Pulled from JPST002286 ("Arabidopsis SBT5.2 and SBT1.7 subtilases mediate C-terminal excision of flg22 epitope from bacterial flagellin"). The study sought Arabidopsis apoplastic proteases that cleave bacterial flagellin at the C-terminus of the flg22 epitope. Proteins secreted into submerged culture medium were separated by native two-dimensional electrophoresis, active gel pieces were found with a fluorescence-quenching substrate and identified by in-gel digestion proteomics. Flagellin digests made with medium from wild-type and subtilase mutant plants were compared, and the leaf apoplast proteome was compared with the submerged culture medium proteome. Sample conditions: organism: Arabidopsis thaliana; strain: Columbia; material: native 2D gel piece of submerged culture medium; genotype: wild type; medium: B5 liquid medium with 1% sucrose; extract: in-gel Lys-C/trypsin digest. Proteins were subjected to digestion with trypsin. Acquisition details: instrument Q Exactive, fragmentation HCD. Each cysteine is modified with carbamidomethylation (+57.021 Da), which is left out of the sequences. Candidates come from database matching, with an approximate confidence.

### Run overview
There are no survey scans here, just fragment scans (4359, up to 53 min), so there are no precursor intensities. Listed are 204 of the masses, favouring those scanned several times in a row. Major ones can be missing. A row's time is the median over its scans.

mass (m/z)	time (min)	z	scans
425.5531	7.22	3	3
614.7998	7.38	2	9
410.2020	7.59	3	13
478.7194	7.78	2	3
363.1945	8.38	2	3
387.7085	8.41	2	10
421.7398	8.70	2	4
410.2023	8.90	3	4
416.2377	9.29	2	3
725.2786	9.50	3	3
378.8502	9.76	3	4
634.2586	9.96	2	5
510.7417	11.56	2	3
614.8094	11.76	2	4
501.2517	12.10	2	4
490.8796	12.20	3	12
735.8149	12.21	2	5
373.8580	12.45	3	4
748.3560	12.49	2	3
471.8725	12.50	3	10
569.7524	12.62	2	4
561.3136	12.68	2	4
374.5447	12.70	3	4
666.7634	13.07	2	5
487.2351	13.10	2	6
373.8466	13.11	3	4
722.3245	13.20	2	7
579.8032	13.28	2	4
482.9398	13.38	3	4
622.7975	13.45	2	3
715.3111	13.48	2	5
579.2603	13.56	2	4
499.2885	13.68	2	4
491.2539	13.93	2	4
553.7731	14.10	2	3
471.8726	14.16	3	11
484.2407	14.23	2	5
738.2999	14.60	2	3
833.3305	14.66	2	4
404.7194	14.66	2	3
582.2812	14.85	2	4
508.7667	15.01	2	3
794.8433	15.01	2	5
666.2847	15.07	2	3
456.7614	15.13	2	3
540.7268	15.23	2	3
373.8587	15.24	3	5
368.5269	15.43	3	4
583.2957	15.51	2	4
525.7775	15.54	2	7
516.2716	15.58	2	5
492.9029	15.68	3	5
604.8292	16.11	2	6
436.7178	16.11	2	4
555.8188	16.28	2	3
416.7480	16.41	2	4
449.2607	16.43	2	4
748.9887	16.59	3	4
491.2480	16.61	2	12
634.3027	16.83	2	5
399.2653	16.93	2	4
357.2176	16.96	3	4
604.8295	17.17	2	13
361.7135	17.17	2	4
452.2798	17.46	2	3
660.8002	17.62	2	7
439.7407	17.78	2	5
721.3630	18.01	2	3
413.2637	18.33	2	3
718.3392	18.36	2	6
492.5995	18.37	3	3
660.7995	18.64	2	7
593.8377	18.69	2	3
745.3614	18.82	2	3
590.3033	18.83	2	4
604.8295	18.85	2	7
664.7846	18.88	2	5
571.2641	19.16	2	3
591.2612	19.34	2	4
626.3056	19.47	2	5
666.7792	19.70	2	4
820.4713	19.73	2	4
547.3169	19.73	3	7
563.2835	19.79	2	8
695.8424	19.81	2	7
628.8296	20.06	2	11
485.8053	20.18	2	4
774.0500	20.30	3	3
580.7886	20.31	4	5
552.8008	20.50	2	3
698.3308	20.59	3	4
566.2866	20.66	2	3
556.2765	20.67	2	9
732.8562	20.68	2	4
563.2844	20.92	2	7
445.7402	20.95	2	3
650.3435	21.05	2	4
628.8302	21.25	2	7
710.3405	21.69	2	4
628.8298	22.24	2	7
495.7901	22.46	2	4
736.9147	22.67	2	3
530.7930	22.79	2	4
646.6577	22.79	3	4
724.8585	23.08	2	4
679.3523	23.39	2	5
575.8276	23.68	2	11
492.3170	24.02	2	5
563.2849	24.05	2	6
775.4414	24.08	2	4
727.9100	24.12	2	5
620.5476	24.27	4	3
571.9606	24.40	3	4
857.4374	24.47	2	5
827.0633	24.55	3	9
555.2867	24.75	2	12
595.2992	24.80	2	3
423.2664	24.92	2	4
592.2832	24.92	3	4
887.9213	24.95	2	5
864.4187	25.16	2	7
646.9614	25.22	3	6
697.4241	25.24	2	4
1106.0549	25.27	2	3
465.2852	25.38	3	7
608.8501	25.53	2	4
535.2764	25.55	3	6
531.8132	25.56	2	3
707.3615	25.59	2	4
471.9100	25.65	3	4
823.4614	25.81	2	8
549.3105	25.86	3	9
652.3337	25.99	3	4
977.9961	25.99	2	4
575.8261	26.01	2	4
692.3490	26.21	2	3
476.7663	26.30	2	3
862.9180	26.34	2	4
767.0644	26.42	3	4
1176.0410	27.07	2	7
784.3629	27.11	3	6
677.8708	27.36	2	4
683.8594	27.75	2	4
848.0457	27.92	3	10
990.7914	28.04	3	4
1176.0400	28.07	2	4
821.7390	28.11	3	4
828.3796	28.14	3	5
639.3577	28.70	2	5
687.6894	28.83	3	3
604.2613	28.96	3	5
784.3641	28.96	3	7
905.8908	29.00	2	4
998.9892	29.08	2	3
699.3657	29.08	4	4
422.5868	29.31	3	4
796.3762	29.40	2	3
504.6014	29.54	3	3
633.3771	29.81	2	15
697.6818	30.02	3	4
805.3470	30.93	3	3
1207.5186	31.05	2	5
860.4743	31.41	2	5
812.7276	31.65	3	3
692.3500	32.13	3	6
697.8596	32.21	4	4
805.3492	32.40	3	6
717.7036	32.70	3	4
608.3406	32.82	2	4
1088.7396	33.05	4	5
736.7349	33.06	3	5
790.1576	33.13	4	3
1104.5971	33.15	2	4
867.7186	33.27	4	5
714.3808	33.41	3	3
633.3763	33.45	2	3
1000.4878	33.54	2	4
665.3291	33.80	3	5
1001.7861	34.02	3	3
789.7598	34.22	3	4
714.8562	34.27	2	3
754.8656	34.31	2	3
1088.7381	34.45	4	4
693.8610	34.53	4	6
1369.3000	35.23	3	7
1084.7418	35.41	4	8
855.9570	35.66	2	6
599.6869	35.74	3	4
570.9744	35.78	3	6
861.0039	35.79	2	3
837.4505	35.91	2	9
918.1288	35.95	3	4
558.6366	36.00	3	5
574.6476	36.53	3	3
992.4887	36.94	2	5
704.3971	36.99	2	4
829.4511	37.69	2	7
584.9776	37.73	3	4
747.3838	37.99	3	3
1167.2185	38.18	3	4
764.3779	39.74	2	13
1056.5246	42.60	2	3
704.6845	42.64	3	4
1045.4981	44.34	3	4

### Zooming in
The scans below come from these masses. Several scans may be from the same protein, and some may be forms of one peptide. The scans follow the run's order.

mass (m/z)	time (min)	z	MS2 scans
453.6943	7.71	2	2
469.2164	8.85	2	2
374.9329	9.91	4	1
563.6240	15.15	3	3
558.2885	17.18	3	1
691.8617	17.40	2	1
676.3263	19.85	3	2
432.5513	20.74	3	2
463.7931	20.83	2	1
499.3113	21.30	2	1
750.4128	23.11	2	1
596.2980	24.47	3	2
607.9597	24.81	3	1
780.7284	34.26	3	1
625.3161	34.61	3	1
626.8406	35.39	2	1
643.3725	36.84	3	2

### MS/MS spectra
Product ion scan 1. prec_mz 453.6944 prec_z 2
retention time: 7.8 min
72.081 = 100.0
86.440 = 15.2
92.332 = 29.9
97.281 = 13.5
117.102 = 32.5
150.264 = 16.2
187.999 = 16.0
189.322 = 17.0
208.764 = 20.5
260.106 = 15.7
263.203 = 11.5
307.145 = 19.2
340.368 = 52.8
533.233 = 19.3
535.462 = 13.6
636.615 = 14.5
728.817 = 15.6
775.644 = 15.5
Possible identities:
- VCNPECK, probability 95%
Annotated peaks: 72.081 V immonium; 260.106 b2+; 307.145 y2+; 533.233 y4+

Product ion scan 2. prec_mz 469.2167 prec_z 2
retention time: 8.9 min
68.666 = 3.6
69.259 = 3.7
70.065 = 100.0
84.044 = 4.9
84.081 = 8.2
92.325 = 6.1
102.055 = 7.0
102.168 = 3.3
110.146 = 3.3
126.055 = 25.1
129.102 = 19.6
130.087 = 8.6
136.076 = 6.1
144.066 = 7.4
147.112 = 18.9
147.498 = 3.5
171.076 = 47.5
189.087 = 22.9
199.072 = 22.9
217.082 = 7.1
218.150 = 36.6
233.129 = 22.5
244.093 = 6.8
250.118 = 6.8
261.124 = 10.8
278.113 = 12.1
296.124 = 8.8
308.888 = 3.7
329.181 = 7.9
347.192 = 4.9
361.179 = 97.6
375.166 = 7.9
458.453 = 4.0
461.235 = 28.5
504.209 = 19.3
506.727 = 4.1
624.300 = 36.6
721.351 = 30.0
Possible identities:
- ESPYNEAK, probability 99%
Annotated peaks: 70.065 P immonium; 84.044 E-H2O immonium; 84.081 K-NH3 immonium; 102.055 a1+; 129.102 y1-H2O+; 130.087 y1-NH3+; 136.076 Y immonium; 147.112 y1+; 189.087 a2+; 199.072 b2-H2O+; 217.082 b2+; 218.150 y2+; 233.129 internal PY-CO; 244.093 internal NE; 250.118 internal YN-CO; 261.124 internal PY; 278.113 internal YN; 296.124 b3-H2O+; 329.181 y3-H2O+; 347.192 y3+; 361.179 y6++; 375.166 internal PYN; 461.235 y4+; 504.209 internal PYNE; 624.300 y5+; 721.351 y6+

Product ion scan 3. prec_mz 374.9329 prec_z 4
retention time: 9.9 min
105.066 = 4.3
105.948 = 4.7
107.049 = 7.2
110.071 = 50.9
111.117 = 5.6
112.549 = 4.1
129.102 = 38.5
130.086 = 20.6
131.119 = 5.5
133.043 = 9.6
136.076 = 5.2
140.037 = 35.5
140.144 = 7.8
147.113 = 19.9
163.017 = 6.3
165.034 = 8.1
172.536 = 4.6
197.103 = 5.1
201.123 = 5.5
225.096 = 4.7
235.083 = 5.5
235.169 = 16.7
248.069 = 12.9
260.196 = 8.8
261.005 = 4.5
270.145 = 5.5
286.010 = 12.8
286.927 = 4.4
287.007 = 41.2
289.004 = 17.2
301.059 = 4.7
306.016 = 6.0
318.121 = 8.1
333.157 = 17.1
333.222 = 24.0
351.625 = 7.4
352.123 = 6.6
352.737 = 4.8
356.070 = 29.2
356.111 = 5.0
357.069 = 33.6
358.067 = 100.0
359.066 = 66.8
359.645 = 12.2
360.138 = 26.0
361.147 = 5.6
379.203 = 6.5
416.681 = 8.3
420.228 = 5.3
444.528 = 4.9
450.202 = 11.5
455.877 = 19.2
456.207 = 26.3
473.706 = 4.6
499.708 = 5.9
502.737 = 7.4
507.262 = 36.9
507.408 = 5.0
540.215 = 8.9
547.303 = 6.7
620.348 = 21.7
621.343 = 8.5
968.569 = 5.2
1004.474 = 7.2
Possible identities:
- IQNHCSHLSCLK, probability 99%
Annotated peaks: 110.071 H immonium; 129.102 y1-H2O+; 130.086 y1-NH3+; 133.043 C(cam) immonium; 147.113 y1+; 260.196 y2+; 379.203 y6++; 420.228 y3+; 502.737 y8++; 507.262 y4+; 620.348 y5+; 1004.474 y8+

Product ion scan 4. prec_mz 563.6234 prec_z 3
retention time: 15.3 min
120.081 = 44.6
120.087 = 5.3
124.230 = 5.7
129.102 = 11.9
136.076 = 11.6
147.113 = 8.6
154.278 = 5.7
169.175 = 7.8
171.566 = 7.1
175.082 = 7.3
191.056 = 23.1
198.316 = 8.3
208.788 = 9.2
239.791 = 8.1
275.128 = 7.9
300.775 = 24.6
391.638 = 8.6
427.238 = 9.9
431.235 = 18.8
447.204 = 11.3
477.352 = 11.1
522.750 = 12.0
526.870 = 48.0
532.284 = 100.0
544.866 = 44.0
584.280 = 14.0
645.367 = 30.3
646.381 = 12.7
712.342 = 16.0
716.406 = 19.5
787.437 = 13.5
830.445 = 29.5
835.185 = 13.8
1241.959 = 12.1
Possible identities:
- KPM(+15.99)PNQFNAITAQGR, probability 99%
Annotated peaks: 120.081 F immonium; 431.235 y4+; 522.750 b9++; 532.284 y5+; 584.280 b5+; 645.367 y6+; 712.342 b6+; 716.406 y7+; 830.445 y8+

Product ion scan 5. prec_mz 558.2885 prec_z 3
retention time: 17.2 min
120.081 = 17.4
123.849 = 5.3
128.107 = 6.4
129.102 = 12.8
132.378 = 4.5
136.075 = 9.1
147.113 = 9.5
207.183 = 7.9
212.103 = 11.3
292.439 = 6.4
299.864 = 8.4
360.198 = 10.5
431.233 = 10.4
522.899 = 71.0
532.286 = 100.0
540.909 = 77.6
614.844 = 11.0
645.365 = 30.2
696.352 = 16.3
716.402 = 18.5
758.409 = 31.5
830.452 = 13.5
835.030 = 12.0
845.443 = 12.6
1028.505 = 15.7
Relative to scan 4, the neutral mass is about 16.00 Da lighter. The peaks in common include that scan's y4+, y5+, y6+, y7+ and y8+. Shifted by that mass: that scan's b6+ to 696.352.
Possible identities:
- KPMPNQFNAITAQGR, probability 99%
Annotated peaks: 120.081 F immonium; 212.103 internal PN; 360.198 y3+; 431.233 y4+; 532.286 y5+; 645.365 y6+; 696.352 b6+; 716.402 y7+; 830.452 y8+; 1028.505 b9+

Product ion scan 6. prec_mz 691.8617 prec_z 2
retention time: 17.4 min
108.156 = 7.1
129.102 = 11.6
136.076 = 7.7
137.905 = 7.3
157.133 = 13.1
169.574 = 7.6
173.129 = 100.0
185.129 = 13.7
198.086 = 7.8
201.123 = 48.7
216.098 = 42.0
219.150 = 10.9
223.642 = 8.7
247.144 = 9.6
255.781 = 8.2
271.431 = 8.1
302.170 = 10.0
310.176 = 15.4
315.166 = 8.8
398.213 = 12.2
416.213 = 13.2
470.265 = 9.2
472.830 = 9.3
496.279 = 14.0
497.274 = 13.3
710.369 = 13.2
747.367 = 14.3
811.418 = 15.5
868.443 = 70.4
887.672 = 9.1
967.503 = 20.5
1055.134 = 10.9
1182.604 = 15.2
Possible identities:
- TVTNVGTVDSVYK, probability 99%
Annotated peaks: 129.102 y1-H2O+; 136.076 Y immonium; 173.129 a2+; 198.086 internal TN-H2O; 201.123 b2+; 216.098 internal TN; 302.170 b3+; 310.176 y2+; 315.166 internal VTN; 416.213 b4+; 496.279 y4+; 497.274 b5-H2O+; 710.369 y6+; 811.418 y7+; 868.443 y8+; 967.503 y9+; 1182.604 y11+

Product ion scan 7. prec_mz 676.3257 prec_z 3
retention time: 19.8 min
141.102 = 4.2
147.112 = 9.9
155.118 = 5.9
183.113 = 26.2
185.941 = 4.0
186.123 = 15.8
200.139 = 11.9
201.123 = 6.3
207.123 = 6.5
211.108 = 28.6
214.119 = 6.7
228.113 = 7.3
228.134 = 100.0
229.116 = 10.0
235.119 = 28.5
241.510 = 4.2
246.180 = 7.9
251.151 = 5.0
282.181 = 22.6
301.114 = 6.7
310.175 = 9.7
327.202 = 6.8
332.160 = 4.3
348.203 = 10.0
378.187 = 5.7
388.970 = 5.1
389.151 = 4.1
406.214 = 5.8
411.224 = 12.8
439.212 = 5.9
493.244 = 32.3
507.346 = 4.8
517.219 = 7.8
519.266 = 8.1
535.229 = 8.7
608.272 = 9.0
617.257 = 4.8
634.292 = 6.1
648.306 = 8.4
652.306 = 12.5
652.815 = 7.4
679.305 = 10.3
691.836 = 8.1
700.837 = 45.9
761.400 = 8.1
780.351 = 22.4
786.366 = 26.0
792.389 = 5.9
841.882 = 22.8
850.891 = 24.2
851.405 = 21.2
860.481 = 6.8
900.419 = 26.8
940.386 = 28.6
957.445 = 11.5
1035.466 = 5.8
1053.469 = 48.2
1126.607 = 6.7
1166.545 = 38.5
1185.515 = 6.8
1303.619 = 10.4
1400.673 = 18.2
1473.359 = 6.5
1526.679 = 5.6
Possible identities:
- LNVEGNPHLLCTADSCVK, probability 99%
Annotated peaks: 147.112 y1+; 186.123 internal NV-CO; 200.139 a2+; 201.123 internal VE-CO; 207.123 internal PH-CO; 211.108 b2-NH3+; 214.119 internal NV; 228.134 b2+; 229.116 internal VE; 235.119 internal PH; 246.180 y2+; 251.151 internal HL; 301.114 internal EGN; 310.175 b3-NH3+; 327.202 b3+; 348.203 internal PHL; 406.214 y3+; 439.212 b4-NH3+; 493.244 y4+; 608.272 y5+; 652.306 y11++; 679.305 y6+; 691.836 y12-H2O++; 700.837 y12++; 780.351 y7+; 786.366 y14++; 841.882 y15-H2O++; 850.891 y15++; 900.419 y16++; 940.386 y8+; 957.445 y17++; 1035.466 y9-H2O+; 1053.469 y9+; 1166.545 y10+; 1303.619 y11+; 1400.673 y12+

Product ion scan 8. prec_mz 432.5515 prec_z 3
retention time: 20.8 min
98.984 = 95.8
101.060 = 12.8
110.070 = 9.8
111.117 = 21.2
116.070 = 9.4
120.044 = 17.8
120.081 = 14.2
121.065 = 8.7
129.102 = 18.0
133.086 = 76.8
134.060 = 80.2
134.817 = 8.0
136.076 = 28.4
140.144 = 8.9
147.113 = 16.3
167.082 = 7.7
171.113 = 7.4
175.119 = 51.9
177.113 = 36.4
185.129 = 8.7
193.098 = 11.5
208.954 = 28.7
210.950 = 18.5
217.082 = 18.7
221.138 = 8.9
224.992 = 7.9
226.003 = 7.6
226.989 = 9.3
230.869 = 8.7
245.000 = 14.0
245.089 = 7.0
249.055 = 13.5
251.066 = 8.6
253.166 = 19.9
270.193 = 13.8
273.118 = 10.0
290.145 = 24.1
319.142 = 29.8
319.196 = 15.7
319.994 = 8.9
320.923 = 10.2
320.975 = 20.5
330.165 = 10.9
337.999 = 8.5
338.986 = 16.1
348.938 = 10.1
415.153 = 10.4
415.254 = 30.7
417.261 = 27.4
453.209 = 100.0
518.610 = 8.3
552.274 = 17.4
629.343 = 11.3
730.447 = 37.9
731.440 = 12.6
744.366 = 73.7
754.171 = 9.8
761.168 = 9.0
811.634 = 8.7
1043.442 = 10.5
Possible identities:
- IRFPDDVYDR, probability 99%
Annotated peaks: 120.081 F immonium; 136.076 Y immonium; 175.119 y1+; 253.166 b2-NH3+; 270.193 b2+; 273.118 y2-NH3+; 290.145 y2+; 417.261 b3+; 453.209 y3+; 552.274 y4+; 629.343 b5+; 744.366 b6+

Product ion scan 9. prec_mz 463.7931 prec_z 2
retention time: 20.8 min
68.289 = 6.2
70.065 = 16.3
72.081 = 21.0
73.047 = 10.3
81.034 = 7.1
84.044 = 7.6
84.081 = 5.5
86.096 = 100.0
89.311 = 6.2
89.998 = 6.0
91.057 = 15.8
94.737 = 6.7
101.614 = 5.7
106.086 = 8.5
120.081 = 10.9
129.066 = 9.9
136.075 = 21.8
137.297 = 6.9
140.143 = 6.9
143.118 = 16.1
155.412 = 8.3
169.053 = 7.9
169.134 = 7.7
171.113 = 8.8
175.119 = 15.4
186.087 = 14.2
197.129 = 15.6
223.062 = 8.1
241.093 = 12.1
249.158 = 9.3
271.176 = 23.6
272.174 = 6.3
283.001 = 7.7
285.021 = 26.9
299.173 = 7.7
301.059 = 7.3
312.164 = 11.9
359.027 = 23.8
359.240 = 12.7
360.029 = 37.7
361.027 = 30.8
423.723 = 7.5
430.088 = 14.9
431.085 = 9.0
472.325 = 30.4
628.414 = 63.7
Possible identities:
- AGGLGVIIAR, probability 99%
Annotated peaks: 72.081 V immonium; 86.096 L/I immonium; 129.066 b2+; 175.119 y1+; 186.087 b3+; 271.176 a4+; 299.173 b4+; 359.240 y3+; 472.325 y4+; 628.414 y6+

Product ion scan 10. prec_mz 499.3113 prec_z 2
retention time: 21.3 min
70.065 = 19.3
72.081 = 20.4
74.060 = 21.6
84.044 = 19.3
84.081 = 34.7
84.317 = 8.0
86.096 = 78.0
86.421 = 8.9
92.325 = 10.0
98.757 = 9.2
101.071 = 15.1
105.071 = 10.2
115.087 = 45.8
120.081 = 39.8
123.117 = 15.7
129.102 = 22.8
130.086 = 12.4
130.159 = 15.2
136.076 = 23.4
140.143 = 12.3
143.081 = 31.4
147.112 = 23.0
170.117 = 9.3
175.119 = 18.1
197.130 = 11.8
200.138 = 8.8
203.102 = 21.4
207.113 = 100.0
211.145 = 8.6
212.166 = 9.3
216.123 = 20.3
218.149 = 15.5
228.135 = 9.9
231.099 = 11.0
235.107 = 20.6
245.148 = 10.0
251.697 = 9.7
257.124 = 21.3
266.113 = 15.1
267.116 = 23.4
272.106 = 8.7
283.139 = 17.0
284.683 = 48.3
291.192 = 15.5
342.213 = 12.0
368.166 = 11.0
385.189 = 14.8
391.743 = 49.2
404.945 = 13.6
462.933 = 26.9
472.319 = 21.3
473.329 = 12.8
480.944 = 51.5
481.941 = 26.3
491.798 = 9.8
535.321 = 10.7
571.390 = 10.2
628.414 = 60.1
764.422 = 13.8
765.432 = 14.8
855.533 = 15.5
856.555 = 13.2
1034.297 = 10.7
Compared with scan 9, the neutral mass is about 71.04 Da heavier. Recurring here: that scan's y1+, y4+ and y6+. Moved by the same mass: that scan's b3+ to 257.124 (b4+ here).
Possible identities:
- AAGGLGVIIAR, probability 99%
Annotated peaks: 72.081 V immonium; 86.096 L/I immonium; 115.087 a2+; 143.081 b2+; 175.119 y1+; 228.135 internal GGL; 257.124 b4+; 342.213 y3-NH3+; 472.319 y4+; 571.390 y5+; 628.414 y6+; 855.533 y9+

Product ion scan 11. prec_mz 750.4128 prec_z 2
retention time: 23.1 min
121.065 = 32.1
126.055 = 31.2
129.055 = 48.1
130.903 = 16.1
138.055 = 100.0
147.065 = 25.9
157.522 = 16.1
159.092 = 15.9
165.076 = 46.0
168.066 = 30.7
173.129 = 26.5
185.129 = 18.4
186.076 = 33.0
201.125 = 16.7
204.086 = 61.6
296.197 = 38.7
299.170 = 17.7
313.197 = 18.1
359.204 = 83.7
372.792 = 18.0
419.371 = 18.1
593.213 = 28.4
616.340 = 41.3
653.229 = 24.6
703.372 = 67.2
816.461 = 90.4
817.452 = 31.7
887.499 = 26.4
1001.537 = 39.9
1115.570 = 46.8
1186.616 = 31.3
Possible identities:
- LSLANNALSGSIPSR, probability 99%
Annotated peaks: 173.129 a2+; 185.129 internal LA; 201.125 b2+; 296.197 b3-H2O+; 299.170 internal LAN; 359.204 y3+; 616.340 y6+; 703.372 y7+; 816.461 y8+; 887.499 y9+; 1001.537 y10+; 1115.570 y11+; 1186.616 y12+

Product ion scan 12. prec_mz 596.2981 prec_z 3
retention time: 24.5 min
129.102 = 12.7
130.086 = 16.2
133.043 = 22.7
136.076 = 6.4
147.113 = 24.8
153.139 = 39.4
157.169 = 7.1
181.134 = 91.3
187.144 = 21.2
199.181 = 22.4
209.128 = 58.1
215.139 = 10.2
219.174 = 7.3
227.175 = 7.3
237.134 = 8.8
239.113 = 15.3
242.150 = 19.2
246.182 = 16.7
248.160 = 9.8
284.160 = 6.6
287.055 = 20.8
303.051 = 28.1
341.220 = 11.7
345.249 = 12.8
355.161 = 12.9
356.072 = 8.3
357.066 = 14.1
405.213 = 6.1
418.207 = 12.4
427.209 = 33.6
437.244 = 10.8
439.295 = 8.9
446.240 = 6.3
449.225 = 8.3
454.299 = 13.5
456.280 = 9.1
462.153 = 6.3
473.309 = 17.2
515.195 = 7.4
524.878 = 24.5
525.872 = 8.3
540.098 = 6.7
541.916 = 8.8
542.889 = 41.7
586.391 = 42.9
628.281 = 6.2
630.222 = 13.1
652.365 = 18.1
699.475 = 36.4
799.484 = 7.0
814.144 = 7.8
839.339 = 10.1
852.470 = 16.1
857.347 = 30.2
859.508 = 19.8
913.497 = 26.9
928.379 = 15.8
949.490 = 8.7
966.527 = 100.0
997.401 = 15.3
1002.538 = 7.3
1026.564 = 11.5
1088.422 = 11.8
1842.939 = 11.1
Possible identities:
- IPEQCDGGACLLQVVK, probability 99%
Annotated peaks: 129.102 y1-H2O+; 130.086 y1-NH3+; 133.043 C(cam) immonium; 147.113 y1+; 246.182 y2+; 341.220 internal LQV; 345.249 y3+; 355.161 internal PEQ; 454.299 internal LLQV; 456.280 y4-NH3+; 473.309 y4+; 515.195 internal PEQC; 586.391 y5+; 628.281 b5+; 630.222 internal PEQCD; 699.475 y6+; 839.339 b8-H2O+; 857.347 b8+; 859.508 y7+; 928.379 b9+; 1088.422 b10+

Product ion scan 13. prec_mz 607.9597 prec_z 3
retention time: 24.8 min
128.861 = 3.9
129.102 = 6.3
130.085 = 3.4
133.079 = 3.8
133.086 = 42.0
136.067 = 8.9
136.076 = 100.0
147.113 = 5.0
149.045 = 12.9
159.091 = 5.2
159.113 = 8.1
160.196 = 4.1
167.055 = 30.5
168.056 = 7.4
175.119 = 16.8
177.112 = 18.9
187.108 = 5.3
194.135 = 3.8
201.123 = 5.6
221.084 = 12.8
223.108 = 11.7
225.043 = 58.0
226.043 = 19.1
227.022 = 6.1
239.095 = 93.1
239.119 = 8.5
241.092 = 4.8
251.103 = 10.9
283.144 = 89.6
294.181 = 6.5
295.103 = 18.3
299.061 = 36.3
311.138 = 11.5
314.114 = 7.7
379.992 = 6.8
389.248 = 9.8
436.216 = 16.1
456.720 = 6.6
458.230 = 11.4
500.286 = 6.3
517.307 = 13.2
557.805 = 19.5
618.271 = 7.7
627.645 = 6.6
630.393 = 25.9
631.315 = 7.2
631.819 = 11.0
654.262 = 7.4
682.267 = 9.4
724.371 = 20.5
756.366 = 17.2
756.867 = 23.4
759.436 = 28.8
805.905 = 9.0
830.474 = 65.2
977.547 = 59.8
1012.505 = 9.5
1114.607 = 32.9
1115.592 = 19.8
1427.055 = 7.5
Possible identities:
- FYSYM(+15.99)HFAELQTLR, probability 99%
Annotated peaks: 136.076 Y immonium; 175.119 y1+; 223.108 internal YS-CO; 251.103 internal YS; 283.144 a2+; 311.138 b2+; 389.248 y3+; 500.286 y4-NH3+; 517.307 y4+; 557.805 y9++; 630.393 y5+; 631.315 y10++; 631.819 y10++ isotope; 724.371 y12-CH4SO++; 756.366 y12++; 756.867 y12++ isotope; 759.436 y6+; 830.474 y7+; 977.547 y8+; 1114.607 y9+

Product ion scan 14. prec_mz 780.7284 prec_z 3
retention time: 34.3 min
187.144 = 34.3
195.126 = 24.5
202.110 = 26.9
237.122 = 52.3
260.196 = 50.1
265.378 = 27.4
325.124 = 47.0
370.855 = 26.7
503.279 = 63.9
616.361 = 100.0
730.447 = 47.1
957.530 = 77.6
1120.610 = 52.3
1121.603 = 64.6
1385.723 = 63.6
Possible identities:
- LTGGVDENGITYYNNLINELK, probability 90%
Annotated peaks: 187.144 a2+; 195.126 y3++; 260.196 y2+; 503.279 y4+; 616.361 y5+; 957.530 y8+; 1120.610 y9+

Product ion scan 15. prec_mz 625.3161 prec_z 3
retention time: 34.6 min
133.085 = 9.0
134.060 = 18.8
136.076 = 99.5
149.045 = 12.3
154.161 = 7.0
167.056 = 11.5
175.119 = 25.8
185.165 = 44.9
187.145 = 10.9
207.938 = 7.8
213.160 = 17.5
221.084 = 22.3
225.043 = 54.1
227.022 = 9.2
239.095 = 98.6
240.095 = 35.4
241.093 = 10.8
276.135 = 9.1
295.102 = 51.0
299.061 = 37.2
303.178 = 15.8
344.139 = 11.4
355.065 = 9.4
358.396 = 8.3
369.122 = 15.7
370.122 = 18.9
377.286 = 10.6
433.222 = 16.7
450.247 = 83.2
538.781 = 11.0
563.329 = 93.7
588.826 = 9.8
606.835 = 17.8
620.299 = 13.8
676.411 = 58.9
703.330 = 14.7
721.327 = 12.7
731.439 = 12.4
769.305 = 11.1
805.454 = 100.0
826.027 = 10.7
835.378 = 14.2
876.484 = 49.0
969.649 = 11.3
Possible identities:
- IVEDYTNYAELLFQR, probability 99%
Annotated peaks: 136.076 Y immonium; 175.119 y1+; 185.165 a2+; 213.160 b2+; 276.135 internal FQ; 303.178 y2+; 433.222 y3-NH3+; 450.247 y3+; 563.329 y4+; 620.299 b5+; 676.411 y5+; 703.330 b6-H2O+; 721.327 b6+; 805.454 y6+; 835.378 b7+; 876.484 y7+

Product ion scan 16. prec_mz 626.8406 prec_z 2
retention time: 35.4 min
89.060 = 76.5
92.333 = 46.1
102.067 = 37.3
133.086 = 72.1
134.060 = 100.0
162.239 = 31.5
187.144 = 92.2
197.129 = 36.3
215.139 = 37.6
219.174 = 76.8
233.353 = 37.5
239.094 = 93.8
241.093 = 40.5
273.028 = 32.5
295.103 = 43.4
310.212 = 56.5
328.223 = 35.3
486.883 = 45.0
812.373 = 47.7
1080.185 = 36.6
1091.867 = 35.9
Possible identities:
- LTILSFMWNK, probability 90%
Annotated peaks: 187.144 a2+; 197.129 b2-H2O+; 215.139 b2+; 310.212 b3-H2O+; 328.223 b3+; 812.373 y6+

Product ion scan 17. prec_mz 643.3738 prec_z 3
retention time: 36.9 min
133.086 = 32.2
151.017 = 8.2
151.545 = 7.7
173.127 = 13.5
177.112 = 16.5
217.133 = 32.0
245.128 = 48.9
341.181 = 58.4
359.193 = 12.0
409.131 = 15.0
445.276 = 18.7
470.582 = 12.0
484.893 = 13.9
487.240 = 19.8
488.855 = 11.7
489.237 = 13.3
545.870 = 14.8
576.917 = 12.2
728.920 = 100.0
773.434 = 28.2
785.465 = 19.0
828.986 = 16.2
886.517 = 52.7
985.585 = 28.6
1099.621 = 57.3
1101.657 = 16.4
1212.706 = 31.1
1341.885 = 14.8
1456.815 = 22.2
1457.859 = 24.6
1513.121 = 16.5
Possible identities:
- TGISIPFINVLELRPMK, probability 99%
Annotated peaks: 217.133 internal PF-CO; 245.128 internal PF; 341.181 b4-H2O+; 359.193 b4+; 728.920 y12++; 773.434 y6+; 785.465 y13++; 828.986 y14++; 886.517 y7+; 985.585 y8+; 1099.621 y9+; 1212.706 y10+; 1456.815 y12+

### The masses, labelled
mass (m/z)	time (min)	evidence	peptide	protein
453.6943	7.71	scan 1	VCNPECK	TGG4 (or a close relative)
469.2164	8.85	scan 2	ESPYNEAK	SIF2
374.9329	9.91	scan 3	IQNHCSHLSCLK	TGG4 (or a close relative)
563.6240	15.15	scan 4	KPM(+15.99)PNQFNAITAQGR	PME7
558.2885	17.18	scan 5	KPMPNQFNAITAQGR	PME7
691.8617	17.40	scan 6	TVTNVGTVDSVYK	SBT3.5
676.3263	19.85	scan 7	LNVEGNPHLLCTADSCVK	SIF2
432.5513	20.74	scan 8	IRFPDDVYDR	SIF2
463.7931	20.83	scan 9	AGGLGVIIAR	SBT3.5 (or a close relative)
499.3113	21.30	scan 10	AAGGLGVIIAR	SBT3.5
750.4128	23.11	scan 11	LSLANNALSGSIPSR	At1g06840
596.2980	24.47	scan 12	IPEQCDGGACLLQVVK	SIF2
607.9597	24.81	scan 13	FYSYM(+15.99)HFAELQTLR	SIF2
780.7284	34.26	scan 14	LTGGVDENGITYYNNLINELK	TGG4 (or a close relative)
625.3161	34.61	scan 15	IVEDYTNYAELLFQR	TGG4 (or a close relative)
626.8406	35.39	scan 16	LTILSFMWNK	At1g06840
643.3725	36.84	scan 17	TGISIPFINVLELRPMK	SIF2

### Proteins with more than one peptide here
- Scans 1, 3, 14 and 15: 4 peptides of Myrosinase 4 (TGG4, Q8GRX1, Arabidopsis thaliana). These scans cover residues 26-32, 133-153, 184-198 and 441-452 of its 511 residues. Each could also come from a close relative.
- Scans 2, 7, 8, 12, 13 and 17: 6 peptides of non-specific serine/threonine protein kinase (SIF2, A0A1P8AVQ6, Arabidopsis thaliana). These scans cover residues 37-44, 157-173, 199-208, 266-279, 313-328 and 478-495 of its 885 residues.
- Scans 6, 9 and 10: 3 peptides of Subtilisin-like protease SBT3.5 (SBT3.5, Q9MAP7, Arabidopsis thaliana). These scans cover residues 438-448 and 687-699 of its 774 residues. 1 of the peptides could also come from a close relative.
- Scans 11 and 16: 2 peptides of Probable LRR receptor-like serine/threonine-protein kinase At1g06840 (At1g06840, C0LGD7, Arabidopsis thaliana). These scans cover residues 109-118 and 327-341 of its 953 residues.